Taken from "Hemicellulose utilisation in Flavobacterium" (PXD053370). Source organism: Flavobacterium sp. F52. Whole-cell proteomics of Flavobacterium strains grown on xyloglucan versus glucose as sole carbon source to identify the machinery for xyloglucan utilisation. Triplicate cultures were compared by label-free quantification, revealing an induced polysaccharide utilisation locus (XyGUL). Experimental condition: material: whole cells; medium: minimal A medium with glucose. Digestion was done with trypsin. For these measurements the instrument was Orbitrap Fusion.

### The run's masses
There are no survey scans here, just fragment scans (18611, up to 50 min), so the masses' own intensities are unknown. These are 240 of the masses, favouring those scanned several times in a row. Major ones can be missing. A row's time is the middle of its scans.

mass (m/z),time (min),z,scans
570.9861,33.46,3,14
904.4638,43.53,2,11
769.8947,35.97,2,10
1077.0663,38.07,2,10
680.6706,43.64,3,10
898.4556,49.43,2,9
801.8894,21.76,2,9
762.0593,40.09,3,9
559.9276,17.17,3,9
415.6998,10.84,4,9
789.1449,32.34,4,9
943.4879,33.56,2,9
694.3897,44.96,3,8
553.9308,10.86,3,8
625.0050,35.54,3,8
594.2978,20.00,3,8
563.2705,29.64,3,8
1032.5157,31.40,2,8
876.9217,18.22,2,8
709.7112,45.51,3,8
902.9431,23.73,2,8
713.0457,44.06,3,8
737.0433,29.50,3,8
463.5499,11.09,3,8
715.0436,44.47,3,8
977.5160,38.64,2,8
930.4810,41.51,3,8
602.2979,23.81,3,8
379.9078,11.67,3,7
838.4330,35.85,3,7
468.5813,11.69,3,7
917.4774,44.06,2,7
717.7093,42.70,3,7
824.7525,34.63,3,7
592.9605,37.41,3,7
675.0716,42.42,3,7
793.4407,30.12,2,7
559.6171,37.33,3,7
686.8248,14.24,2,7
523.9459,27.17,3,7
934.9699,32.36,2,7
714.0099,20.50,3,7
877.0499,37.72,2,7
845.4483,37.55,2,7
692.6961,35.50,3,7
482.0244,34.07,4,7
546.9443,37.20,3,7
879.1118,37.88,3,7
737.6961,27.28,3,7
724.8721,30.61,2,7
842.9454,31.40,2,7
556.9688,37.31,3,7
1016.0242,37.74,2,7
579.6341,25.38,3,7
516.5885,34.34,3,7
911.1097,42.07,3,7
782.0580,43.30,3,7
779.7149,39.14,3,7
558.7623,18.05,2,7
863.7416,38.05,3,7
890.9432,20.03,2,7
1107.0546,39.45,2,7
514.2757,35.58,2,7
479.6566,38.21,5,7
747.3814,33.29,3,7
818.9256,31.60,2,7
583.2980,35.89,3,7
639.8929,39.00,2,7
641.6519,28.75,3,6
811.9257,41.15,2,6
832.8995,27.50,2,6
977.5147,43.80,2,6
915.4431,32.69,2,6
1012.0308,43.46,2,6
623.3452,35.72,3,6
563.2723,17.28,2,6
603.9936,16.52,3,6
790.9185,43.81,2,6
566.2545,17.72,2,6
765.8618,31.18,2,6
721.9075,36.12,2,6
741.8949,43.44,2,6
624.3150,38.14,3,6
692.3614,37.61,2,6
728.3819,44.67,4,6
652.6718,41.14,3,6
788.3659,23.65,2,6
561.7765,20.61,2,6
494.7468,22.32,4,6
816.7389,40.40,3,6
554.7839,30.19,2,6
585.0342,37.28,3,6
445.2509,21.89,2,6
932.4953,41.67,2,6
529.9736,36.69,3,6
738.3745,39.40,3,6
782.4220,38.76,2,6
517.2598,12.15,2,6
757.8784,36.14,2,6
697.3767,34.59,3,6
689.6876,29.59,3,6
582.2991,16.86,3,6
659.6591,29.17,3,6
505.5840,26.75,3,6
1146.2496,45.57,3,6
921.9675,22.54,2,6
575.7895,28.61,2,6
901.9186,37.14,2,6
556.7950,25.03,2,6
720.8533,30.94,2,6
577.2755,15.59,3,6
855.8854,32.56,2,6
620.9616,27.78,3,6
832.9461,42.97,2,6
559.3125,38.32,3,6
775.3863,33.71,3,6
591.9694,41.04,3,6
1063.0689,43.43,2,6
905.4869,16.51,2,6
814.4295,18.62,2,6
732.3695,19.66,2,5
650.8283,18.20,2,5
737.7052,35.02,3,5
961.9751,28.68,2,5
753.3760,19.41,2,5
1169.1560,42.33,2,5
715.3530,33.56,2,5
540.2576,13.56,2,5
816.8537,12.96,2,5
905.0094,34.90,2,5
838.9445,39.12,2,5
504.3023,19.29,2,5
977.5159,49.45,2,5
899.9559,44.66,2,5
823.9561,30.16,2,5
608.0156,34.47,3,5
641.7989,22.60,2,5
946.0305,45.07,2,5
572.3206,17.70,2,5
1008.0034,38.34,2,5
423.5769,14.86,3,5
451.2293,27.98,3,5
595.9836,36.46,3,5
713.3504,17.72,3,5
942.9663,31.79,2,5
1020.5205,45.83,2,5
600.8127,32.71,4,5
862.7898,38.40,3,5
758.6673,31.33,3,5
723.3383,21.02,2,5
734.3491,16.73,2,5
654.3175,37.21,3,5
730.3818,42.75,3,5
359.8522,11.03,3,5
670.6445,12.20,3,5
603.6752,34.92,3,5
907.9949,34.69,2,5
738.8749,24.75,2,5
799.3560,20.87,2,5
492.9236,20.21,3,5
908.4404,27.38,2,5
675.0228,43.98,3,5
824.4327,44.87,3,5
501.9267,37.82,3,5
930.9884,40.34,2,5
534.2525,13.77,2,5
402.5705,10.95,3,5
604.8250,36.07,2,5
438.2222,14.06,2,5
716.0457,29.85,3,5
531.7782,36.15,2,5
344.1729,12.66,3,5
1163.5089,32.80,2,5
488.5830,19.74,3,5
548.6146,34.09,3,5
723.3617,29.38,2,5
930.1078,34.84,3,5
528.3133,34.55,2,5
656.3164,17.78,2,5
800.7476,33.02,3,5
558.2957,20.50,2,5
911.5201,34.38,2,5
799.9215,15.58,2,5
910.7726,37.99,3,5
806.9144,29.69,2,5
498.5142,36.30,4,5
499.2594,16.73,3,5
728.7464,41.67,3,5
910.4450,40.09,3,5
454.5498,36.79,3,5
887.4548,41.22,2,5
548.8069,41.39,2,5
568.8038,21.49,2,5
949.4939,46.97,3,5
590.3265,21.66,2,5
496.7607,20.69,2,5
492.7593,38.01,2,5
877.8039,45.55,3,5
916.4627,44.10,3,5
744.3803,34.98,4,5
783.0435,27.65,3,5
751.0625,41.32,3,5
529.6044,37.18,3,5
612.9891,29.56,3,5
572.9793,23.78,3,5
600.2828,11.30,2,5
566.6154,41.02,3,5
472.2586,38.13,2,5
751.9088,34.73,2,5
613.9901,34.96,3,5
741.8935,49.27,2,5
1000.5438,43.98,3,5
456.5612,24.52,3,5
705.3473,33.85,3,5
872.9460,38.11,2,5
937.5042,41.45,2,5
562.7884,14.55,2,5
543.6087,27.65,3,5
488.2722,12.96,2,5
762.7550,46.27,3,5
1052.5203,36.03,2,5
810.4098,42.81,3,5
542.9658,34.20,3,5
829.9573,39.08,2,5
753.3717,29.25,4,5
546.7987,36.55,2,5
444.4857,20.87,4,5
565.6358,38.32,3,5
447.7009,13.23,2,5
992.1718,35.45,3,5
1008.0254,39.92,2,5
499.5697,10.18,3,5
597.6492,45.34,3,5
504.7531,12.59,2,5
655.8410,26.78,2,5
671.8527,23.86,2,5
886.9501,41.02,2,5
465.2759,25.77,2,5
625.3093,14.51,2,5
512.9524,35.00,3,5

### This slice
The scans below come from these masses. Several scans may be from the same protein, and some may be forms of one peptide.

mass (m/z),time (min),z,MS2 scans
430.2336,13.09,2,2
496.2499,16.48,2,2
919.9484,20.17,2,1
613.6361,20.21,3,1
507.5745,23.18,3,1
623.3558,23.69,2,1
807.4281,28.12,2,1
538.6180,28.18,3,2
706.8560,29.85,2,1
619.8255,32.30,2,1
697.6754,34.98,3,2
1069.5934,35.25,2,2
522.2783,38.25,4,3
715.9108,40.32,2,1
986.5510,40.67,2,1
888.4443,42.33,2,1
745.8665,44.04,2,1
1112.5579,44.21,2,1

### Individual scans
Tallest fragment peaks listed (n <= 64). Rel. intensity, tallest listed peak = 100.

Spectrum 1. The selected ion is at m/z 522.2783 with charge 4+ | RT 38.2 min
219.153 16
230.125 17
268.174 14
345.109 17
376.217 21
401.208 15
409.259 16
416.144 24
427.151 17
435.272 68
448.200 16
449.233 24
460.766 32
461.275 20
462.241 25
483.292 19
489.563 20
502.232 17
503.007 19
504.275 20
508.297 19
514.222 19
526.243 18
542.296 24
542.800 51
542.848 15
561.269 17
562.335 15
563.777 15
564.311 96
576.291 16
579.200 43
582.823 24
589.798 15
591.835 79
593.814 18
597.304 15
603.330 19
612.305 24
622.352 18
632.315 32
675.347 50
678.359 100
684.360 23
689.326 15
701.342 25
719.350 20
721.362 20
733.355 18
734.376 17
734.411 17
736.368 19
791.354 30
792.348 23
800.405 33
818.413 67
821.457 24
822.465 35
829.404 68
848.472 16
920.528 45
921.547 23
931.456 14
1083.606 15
Explained peaks: 591.835 y10(2+) | 920.528 y8 | 460.766 y8(2+) | 791.354 b7 | 542.296 y9(2+) | 582.823 y10-18(2+) | 821.457 y7 | 376.217 b3 | 603.330 y5-18 | 1083.606 y9
Peptide: LVYADNDIVYVSIHSLHK - 90%

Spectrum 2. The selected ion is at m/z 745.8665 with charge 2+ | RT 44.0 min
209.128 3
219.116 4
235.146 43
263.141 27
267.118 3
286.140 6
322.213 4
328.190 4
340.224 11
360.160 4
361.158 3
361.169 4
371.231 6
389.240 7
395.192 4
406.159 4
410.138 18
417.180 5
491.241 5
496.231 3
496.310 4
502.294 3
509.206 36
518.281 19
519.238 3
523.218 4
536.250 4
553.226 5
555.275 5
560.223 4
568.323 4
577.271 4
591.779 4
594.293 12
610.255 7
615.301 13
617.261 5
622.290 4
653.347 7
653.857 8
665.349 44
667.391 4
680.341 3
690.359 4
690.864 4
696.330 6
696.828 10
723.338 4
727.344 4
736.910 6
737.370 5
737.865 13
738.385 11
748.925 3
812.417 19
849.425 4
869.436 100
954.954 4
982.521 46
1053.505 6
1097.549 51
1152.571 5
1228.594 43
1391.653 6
Explained peaks: 869.436 y7 | 1097.549 y9 | 982.521 y8 | 665.349 y5 | 1228.594 y10 | 235.146 a2 | 509.206 b4 | 263.141 b2 | 812.417 y6 | 518.281 y4 | 410.138 internal YMD | 594.293 a5 | 696.828 y11(2+)+i | 389.240 y3 | 696.330 y11(2+) | 371.231 y3-18 | 286.140 internal DLG | 1391.653 y11 | 553.226 internal FFEE | 417.180 internal MDLG | 406.159 internal FEE | 360.160 internal MDL | 523.218 internal YMDL | 622.290 b5
Peptide: VYMDLGFFEELK - 99%

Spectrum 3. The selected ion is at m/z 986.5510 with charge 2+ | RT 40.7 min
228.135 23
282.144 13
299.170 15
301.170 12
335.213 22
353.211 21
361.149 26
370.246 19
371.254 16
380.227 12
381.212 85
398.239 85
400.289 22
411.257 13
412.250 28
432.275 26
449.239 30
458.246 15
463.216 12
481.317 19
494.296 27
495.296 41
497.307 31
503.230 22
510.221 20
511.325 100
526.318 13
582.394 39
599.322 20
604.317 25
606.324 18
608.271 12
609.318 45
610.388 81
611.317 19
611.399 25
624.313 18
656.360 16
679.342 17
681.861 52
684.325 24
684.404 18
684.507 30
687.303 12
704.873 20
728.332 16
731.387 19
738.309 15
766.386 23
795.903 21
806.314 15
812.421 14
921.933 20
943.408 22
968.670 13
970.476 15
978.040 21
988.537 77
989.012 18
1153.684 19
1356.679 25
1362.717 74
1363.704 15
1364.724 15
Explained peaks: 511.325 b5 | 381.212 b4-17 | 398.239 b4 | 610.388 b6 | 1362.717 y11 | 681.861 y11(2+) | 582.394 a6 | 494.296 b5-17 | 228.135 b2 | 978.040 p-17(2+) | 370.246 a4 | 731.387 y12(2+) | 299.170 b3 | 282.144 b3-17 | 411.257 internal LVPT | 380.227 b4-18
Peptide: QVAVLVPTTILAYQHYR - 90%

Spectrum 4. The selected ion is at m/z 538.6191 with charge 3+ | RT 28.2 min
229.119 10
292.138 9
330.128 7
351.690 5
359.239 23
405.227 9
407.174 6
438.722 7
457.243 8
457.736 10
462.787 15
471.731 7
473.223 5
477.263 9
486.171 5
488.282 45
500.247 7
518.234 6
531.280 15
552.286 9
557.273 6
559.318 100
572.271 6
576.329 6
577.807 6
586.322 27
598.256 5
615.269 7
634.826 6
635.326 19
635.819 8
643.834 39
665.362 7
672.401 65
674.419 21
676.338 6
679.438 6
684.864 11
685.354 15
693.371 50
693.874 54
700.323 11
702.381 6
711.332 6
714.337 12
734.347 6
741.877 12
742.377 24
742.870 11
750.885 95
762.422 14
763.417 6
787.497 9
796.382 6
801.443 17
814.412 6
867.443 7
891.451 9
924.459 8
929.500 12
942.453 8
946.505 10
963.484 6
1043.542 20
Explained peaks: 559.318 y5 | 750.885 y13(2+) | 672.401 y6 | 693.874 y12(2+)+i | 693.371 y12(2+) | 488.282 y4 | 643.834 y11(2+) | 586.322 y10(2+) | 742.377 y13-17(2+) | 359.239 y3 | 1043.542 y9 | 635.326 y11-17(2+) | 801.443 y7 | 685.354 b6 | 741.877 y13-18(2+) | 929.500 y8 | 684.864 y12-17(2+) | 229.119 b2 | 942.453 b8 | 330.128 internal DVD | 500.247 internal KNQE | 471.731 b8(2+) | 634.826 y11-18(2+) | 796.382 b7-17 | 577.807 y10-17(2+)
Peptide: IDVDKNQELAEALR - 99%

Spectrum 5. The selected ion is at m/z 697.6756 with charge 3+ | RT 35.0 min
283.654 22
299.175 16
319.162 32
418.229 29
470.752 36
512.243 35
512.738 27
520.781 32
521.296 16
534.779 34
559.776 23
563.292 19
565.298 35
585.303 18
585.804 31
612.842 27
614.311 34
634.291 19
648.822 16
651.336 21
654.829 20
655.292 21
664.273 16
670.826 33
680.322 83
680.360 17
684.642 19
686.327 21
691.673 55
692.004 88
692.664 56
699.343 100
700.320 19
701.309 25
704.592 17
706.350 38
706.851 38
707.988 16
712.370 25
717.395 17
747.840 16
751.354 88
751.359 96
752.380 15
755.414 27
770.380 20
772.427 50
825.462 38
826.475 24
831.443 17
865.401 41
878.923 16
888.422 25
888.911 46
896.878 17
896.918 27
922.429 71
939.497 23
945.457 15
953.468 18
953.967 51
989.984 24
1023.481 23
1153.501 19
Explained peaks: 751.359 y7 | 692.004 p-17(3+) | 680.322 y6 | 922.429 y9 | 691.673 p-18(3+) | 865.401 y8 | 706.350 b13(2+) | 706.851 b13(2+)+i | 825.462 b7 | 565.298 y5 | 512.243 y10(2+) | 534.779 b9(2+) | 670.826 b12(2+) | 319.162 y3 | 418.229 y4 | 896.918 y16(2+) | 712.370 b6 | 888.422 y16-17(2+) | 1023.481 y10 | 939.497 b8 | 585.303 b10(2+) | 953.468 y17(2+) | 299.175 b3
Peptide: NAILHYINETGNADFVDGK - 99%

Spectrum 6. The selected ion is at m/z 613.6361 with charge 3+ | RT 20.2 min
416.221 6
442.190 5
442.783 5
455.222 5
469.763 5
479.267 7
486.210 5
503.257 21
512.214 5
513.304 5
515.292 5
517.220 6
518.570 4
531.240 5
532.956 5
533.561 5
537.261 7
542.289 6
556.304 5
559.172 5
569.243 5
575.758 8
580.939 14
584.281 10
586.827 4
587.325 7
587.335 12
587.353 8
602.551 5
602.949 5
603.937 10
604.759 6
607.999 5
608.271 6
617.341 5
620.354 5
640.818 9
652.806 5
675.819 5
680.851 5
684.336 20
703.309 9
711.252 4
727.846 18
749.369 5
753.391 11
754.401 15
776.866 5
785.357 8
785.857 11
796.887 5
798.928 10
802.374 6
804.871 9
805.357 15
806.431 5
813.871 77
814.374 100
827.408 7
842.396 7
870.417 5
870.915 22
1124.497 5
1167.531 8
Explained peaks: 814.374 y16(2+)+i | 813.871 y16(2+) | 503.257 y5 | 684.336 y13(2+) | 727.846 y14(2+) | 805.357 y16-17(2+) | 753.391 y7 | 785.857 y15(2+)+i | 584.281 y11(2+) | 804.871 y16-18(2+) | 640.818 y12(2+) | 575.758 y11-17(2+) | 1167.531 y11 | 785.357 y15(2+) | 416.221 y4 | 675.819 y13-17(2+) | 776.866 y15-17(2+) | 870.417 y17(2+)
Peptide: VIGDSSINDANHISGPSR - 99%

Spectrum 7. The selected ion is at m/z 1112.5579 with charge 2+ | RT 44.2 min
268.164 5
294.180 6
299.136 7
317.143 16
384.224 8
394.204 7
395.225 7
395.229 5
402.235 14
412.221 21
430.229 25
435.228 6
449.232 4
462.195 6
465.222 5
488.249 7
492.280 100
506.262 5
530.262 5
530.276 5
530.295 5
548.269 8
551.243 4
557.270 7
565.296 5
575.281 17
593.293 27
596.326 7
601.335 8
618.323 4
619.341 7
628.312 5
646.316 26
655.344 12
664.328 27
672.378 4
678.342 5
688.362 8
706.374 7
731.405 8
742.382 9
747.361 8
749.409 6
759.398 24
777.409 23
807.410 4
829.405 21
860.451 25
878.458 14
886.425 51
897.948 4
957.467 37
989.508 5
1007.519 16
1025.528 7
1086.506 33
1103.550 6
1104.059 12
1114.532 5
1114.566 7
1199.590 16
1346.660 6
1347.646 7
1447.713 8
Explained peaks: 492.280 y4 | 886.425 y8 | 957.467 y9 | 1086.506 y10 | 664.328 b7 | 593.293 b6 | 646.316 b7-18 | 860.451 b9-18 | 430.229 b5 | 759.398 b8-18 | 777.409 b8 | 412.221 b5-18 | 829.405 y7 | 575.281 b6-18 | 1007.519 b10-18 | 1199.590 y11 | 317.143 b4 | 878.458 b9 | 402.235 a5 | 1104.059 p-18(2+)+i | 655.344 y5 | 742.382 y6 | 1447.713 y13 | 1025.528 b10 | 299.136 b4-18 | 294.180 y2 | 1346.660 y12 | 1103.550 p-18(2+) | 565.296 a6 | 395.229 y3 | 807.410 y15-18(2+) | 897.948 y16(2+)
Peptide: ASASIYALTFLEAGSSYPTFK - 99%

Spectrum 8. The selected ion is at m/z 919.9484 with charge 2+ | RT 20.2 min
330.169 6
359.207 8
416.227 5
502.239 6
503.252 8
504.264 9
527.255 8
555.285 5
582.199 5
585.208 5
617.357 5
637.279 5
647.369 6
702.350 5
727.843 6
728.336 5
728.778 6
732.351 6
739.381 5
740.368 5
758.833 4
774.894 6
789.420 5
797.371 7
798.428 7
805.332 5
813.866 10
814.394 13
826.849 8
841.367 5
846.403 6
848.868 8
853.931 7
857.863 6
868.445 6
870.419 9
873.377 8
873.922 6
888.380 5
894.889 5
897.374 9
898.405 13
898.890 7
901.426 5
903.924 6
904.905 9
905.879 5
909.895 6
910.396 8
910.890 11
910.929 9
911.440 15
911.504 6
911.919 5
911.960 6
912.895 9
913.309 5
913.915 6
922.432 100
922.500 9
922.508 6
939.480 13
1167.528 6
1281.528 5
The same neutral mass as scan 6, in a different charge state and at about the same time. The peaks in common include that scan's y4, y5, y11, y14(2+), y16(2+) and y17(2+).
Explained peaks: 911.440 p-17(2+) | 813.866 y16(2+) | 870.419 y17(2+) | 503.252 y5 | 527.255 y10(2+) | 359.207 y3 | 1167.528 y11 | 727.843 y14(2+) | 732.351 b15-17(2+) | 416.227 y4 | 901.426 b9
Peptide: VIGDSSINDANHISGPSR - 99%

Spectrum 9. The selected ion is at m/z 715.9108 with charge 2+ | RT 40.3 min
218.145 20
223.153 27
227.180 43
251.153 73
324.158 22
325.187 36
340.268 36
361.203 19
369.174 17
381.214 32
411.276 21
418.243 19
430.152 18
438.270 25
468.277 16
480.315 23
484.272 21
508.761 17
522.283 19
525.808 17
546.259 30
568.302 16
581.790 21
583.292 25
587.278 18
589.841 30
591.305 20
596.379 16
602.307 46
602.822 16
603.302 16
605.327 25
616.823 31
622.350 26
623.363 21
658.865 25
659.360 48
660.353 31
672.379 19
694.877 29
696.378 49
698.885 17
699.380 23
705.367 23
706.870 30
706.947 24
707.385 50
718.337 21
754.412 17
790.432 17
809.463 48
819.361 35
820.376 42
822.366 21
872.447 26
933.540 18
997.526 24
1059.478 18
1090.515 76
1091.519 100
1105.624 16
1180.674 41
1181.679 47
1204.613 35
Explained peaks: 251.153 b2 | 707.385 p-17(2+) | 696.378 b6 | 809.463 b7 | 1181.679 y10+i | 1180.674 y10 | 381.214 y3 | 223.153 a2 | 622.350 y5 | 583.292 b5 | 605.327 y5-17 | 525.808 b9(2+)
Peptide: HIAFNLIQLYAK - 90%

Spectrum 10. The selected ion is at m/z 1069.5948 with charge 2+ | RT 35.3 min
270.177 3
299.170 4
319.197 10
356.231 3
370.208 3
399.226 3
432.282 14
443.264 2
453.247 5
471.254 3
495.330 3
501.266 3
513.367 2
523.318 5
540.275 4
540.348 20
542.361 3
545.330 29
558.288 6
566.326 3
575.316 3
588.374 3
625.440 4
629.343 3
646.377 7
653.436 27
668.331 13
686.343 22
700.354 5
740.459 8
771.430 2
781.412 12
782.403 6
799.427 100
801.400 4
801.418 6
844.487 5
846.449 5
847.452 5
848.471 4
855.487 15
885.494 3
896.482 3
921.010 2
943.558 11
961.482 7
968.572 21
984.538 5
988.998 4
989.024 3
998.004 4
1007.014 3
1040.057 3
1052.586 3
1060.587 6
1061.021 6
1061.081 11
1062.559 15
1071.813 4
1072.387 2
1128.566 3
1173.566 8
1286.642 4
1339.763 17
Explained peaks: 799.427 b8 | 686.343 b7 | 1339.763 y13 | 668.331 b7-18 | 781.412 b8-18 | 1061.081 p-17(2+) | 943.558 y9 | 319.197 y3 | 558.288 b6 | 782.403 b8-17 | 1060.587 p-18(2+) | 453.247 b5-18 | 984.538 y19(2+) | 844.487 y8 | 299.170 b3 | 540.275 b6-18 | 399.226 internal AEVV | 471.254 b5 | 896.482 b9 | 588.374 y6 | 370.208 b4 | 771.430 a8 | 443.264 a5
Peptide: VAQATSQLPAEVVQQGIVTAK - 98%

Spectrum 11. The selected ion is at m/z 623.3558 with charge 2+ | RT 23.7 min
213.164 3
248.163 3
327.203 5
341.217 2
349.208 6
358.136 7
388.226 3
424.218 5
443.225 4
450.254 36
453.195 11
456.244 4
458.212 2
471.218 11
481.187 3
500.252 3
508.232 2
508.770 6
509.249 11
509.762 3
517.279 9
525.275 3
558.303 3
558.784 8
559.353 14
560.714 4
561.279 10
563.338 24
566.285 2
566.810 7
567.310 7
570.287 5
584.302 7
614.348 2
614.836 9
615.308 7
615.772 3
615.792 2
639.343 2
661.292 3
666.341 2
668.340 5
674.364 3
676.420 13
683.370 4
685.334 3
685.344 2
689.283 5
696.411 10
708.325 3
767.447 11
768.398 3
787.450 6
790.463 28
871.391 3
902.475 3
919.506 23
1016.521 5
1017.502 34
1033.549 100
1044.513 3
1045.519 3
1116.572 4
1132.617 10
Explained peaks: 1033.549 y9 | 450.254 y4 | 790.463 y7 | 563.338 y5 | 919.506 y8 | 676.420 y6 | 471.218 internal NENL | 1132.617 y10 | 614.836 p-17(2+) | 517.279 y9(2+) | 567.310 y10(2+)+i | 566.810 y10(2+) | 358.136 internal NEN | 508.770 y9-17(2+) | 349.208 y3 | 1016.521 y9-17 | 327.203 b3 | 570.287 b5 | 456.244 b4 | 683.370 b6 | 558.303 y10-17(2+) | 902.475 y8-17 | 248.163 y2 | 666.341 b6-17 | 341.217 internal NLI | 614.348 p-18(2+)
Peptide: IVNENLITTTK - 98%

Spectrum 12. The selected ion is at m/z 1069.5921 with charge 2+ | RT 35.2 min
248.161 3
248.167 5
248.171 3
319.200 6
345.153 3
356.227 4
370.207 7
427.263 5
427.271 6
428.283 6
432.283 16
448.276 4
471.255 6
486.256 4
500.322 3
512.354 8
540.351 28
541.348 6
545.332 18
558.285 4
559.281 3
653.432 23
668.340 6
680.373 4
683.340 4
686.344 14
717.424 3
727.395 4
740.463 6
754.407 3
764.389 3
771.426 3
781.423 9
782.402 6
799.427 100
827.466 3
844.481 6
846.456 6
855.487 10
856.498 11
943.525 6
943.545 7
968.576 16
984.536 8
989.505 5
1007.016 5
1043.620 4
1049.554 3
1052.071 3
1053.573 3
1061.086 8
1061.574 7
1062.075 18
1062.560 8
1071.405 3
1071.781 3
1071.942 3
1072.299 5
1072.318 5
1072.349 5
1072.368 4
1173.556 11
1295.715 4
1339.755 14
Same precursor as scan 10 and at about the same time. The peaks in common include scan 10's b6, b7, b8, y3, y8, y9, y13 and y19(2+).
Explained peaks: 799.427 b8 | 1339.755 y13 | 686.344 b7 | 781.423 b8-18 | 984.536 y19(2+) | 1061.086 p-17(2+) | 943.545 y9 | 370.207 b4 | 844.481 y8 | 319.200 y3 | 668.340 b7-18 | 471.255 b5 | 782.402 b8-17 | 558.285 b6 | 827.466 y8-17
Peptide: VAQATSQLPAEVVQQGIVTAK - 90%

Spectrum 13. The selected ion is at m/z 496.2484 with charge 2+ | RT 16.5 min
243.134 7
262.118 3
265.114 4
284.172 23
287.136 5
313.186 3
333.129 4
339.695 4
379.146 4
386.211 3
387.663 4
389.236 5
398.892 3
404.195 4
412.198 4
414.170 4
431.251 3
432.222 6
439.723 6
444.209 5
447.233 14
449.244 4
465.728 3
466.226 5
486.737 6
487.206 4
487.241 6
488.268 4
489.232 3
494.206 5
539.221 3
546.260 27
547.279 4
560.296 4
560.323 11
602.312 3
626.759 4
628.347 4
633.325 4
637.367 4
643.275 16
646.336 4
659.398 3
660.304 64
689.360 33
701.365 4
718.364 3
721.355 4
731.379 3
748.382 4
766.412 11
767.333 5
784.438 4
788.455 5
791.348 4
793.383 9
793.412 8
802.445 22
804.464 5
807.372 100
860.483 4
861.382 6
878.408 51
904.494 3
Explained peaks: 807.372 y6 | 660.304 y5 | 878.408 y7 | 546.260 y4 | 643.275 y5-17 | 861.382 y7-17 | 487.241 p-18(2+) | 432.222 y3 | 287.136 y2-17 | 262.118 internal FN
Peptide: LAFNNQER - 99%

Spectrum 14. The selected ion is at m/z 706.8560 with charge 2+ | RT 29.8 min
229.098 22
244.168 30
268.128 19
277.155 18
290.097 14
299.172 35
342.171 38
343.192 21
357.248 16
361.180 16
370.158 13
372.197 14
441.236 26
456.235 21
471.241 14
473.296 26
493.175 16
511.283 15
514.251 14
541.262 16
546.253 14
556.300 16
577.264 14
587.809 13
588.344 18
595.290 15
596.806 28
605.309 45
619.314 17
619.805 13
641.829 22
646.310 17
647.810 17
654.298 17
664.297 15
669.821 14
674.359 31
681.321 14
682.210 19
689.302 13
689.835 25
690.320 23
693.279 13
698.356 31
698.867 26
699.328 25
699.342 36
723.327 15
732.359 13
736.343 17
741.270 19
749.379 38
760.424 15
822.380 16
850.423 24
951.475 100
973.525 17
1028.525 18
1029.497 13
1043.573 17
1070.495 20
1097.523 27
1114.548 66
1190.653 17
Explained peaks: 951.475 y8 | 1114.548 y9 | 605.309 y10-18(2+) | 749.379 y6 | 299.172 b3 | 698.356 p-17(2+) | 244.168 y2 | 1097.523 y9-17 | 850.423 y7 | 646.310 b6-18 | 357.248 y3 | 546.253 b5-17 | 732.359 y6-17
Peptide: NALYTTYDNLPK - 99%

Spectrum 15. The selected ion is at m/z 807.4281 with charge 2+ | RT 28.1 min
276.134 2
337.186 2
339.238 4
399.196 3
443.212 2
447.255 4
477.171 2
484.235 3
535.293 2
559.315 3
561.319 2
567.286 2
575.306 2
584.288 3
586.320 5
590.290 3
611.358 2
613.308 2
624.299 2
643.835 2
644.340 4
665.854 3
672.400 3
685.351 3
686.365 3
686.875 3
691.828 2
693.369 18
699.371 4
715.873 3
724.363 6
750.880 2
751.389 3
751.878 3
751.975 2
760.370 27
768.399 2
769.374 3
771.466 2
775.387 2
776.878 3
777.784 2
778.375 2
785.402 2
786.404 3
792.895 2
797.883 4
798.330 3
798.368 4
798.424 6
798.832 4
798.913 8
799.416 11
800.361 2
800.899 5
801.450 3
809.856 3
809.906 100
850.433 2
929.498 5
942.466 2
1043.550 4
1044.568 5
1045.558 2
Same neutral mass as scan 4, in a different charge state and at about the same time. Shared peaks include scan 4's y6, y7, y8, y9, y10(2+), y11(2+), y12(2+) and y13(2+).
Explained peaks: 693.369 y12(2+) | 799.416 p-17(2+)+i | 798.913 p-17(2+) | 798.424 p-18(2+) | 929.498 y8 | 586.320 y10(2+) | 1043.550 y9 | 644.340 y11(2+)+i | 559.315 y5 | 685.351 b6 | 801.450 y7 | 672.400 y6 | 942.466 b8 | 643.835 y11(2+) | 750.880 y13(2+) | 443.212 b4
Peptide: IDVDKNQELAEALR - 99%

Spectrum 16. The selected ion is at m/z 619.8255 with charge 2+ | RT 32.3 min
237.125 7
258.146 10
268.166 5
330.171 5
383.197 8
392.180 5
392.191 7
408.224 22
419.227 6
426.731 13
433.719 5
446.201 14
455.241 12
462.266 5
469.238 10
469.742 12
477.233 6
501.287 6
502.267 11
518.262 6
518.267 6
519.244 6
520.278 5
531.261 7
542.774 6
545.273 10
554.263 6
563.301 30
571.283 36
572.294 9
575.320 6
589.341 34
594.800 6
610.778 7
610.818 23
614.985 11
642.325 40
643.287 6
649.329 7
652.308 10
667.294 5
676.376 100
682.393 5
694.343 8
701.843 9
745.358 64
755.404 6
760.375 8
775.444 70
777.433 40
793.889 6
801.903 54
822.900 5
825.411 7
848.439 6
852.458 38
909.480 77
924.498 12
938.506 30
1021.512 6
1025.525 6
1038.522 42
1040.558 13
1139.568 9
Explained peaks: 909.480 y8 | 1038.522 y9 | 642.325 y5 | 852.458 y7 | 571.283 y4 | 610.818 p-18(2+) | 408.224 y3 | 426.731 y7(2+) | 455.241 y8(2+) | 1139.568 y10 | 1021.512 y9-17 | 554.263 y4-17 | 755.404 y6 | 330.171 b3 | 268.166 internal GPI
Peptide: VTEGPIAYFNK - 99%
Likely also present: AGATYVSPFLGR [z=2] - 589.341 y5 | 676.376 y6 | 775.444 y7 | 938.506 y8

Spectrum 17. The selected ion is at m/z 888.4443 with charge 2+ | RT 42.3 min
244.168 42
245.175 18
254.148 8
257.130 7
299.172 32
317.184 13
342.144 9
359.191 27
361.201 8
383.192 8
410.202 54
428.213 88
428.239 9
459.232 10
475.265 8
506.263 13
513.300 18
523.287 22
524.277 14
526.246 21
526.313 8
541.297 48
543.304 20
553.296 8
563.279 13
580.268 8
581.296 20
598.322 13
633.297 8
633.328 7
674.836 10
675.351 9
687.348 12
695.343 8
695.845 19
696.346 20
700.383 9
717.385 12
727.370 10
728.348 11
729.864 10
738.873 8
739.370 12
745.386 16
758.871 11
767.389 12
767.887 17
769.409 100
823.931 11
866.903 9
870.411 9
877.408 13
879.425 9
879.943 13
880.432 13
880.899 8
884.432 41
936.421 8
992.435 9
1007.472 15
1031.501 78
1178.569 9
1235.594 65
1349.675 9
Explained peaks: 769.409 y7 | 428.213 b4 | 1031.501 y9 | 1235.594 y11 | 410.202 b4-18 | 541.297 b5 | 244.168 y2 | 884.432 y8 | 299.172 internal IGQ | 359.191 y3 | 523.287 b5-18 | 526.246 internal PEAID | 543.304 y5 | 581.296 b6-17 | 513.300 a5 | 767.887 y14(2+)+i | 745.386 b7 | 1007.472 b9 | 524.277 b5-17 | 598.322 b6 | 879.943 p-17(2+) | 739.370 y13(2+)+i | 767.389 y14(2+) | 823.931 y15(2+) | 728.348 b7-17 | 758.871 y14-17(2+) | 674.836 y12(2+) | 727.370 b7-18 | 729.864 y13-18(2+) | 879.425 p-18(2+) | 1178.569 y10 | 738.873 y13(2+)
Peptide: EIGQLGFFDPEAIDPK - 99%

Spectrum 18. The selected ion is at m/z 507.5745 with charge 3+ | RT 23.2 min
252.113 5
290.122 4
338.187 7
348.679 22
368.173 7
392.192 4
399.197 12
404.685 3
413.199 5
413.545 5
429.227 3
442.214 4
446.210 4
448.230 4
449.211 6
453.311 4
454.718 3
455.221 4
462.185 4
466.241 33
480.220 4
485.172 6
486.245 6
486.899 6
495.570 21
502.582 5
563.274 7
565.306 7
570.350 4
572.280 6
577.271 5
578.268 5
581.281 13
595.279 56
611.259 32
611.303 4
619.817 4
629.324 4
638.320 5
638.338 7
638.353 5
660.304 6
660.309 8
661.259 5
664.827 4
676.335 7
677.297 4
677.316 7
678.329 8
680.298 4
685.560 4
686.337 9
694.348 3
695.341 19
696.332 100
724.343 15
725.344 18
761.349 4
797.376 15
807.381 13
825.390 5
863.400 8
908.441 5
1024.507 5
Explained peaks: 696.332 y5 | 595.279 y4 | 466.241 y3 | 611.259 b6 | 695.341 y12(2+) | 724.343 b7 | 797.376 y6 | 807.381 b8-18 | 581.281 y10(2+) | 399.197 y6(2+) | 686.337 y12-18(2+) | 678.329 y5-18 | 338.187 y2 | 572.280 y10-18(2+) | 449.211 y3-17 | 413.199 b8(2+) | 1024.507 y9 | 908.441 b9-18 | 577.271 y4-18 | 825.390 b8 | 448.230 y3-18 | 629.324 y11-17(2+) | 454.718 b9-18(2+)
Peptide: MDLHGGITTEQYR - 99%

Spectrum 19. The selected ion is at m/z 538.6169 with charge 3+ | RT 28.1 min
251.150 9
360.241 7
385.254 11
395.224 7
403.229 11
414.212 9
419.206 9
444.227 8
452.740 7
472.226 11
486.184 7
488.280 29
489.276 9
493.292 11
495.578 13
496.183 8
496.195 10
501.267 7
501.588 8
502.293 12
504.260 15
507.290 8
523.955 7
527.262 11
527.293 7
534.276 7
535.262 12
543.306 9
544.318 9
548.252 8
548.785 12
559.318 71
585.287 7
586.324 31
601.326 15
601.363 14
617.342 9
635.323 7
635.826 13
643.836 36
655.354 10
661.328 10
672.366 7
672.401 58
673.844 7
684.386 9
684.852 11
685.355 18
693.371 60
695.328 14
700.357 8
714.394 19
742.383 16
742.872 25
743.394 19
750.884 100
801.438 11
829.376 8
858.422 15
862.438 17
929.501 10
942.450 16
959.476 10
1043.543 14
Same precursor as scan 4 and at about the same time. The peaks in common include that scan's y6, y7, y8, y9, y10(2+), y11(2+), y12(2+) and y13(2+).
Explained peaks: 750.884 y13(2+) | 559.318 y5 | 693.371 y12(2+) | 672.401 y6 | 643.836 y11(2+) | 586.324 y10(2+) | 488.280 y4 | 685.355 b6 | 942.450 b8 | 1043.543 y9 | 801.438 y7 | 684.852 y12-17(2+) | 929.501 y8 | 635.323 y11-17(2+)
Peptide: IDVDKNQELAEALR - 90%

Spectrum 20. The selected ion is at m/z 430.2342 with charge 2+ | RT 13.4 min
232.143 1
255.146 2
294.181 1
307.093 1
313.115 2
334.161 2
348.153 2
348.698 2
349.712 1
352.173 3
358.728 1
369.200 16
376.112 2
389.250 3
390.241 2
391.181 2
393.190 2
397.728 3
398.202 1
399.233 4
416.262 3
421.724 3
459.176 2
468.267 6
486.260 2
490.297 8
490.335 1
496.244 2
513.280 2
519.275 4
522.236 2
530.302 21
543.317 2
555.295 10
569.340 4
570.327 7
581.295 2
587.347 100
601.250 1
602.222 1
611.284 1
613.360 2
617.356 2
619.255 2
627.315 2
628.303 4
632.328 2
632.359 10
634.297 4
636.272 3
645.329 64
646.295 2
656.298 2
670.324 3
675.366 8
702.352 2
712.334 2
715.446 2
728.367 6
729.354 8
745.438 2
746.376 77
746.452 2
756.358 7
Explained peaks: 746.376 y6 | 645.329 y5 | 530.302 y4 | 729.354 y6-17 | 728.367 y6-18 | 628.303 y5-17 | 399.233 y3-17 | 416.262 y3 | 421.724 p-17(2+) | 513.280 y4-17 | 627.315 y5-18
Peptide: LTDNQLR - 98%

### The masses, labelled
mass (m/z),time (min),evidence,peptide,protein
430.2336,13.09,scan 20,LTDNQLR,Outer membrane protein assembly factor BamA (A0AAC9CYD7)
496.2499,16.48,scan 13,LAFNNQER,-
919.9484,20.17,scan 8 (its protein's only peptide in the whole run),VIGDSSINDANHISGPSR,Beta-ketoacyl synthase (A0A444W2C9) (rests on one peptide)
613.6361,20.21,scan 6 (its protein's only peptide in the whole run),VIGDSSINDANHISGPSR,Beta-ketoacyl synthase (A0A444W2C9) (rests on one peptide)
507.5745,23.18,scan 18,MDLHGGITTEQYR,-
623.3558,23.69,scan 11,IVNENLITTTK,Outer membrane protein assembly factor BamA (A0AAC9CYD7)
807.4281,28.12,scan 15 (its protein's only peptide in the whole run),IDVDKNQELAEALR,Thiol reductase thioredoxin (A0A246G8N9) (rests on one peptide)
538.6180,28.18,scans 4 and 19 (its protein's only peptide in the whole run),IDVDKNQELAEALR,Thiol reductase thioredoxin (A0A246G8N9) (rests on one peptide)
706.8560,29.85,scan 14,NALYTTYDNLPK,mfd
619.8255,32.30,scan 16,VTEGPIAYFNK,Outer membrane protein assembly factor BamA (A0AAC9CYD7)
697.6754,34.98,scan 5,NAILHYINETGNADFVDGK,-
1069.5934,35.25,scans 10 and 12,VAQATSQLPAEVVQQGIVTAK,-
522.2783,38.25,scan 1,LVYADNDIVYVSIHSLHK,mfd
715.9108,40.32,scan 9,HIAFNLIQLYAK,mfd
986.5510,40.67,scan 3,QVAVLVPTTILAYQHYR,mfd
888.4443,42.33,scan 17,EIGQLGFFDPEAIDPK,Outer membrane protein assembly factor BamA (A0AAC9CYD7)
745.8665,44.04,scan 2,VYMDLGFFEELK,-
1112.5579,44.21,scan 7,ASASIYALTFLEAGSSYPTFK,Outer membrane protein assembly factor BamA (A0AAC9CYD7)

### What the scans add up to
- Scans 1, 3, 9 and 14: 4 peptides of Transcription-repair-coupling factor (mfd, A0AAC9D0Q0, Flavobacterium anhuiense). These scans cover residues 4-15, 472-489, 524-535 and 612-628 of its 1121 residues.
- Scans 7, 11, 16, 17 and 20: 5 peptides of Outer membrane protein assembly factor BamA (bamA_2, A0AAC9CYD7, Flavobacterium anhuiense). These scans cover residues 151-161, 217-223, 377-387, 424-439 and 827-847 of its 902 residues.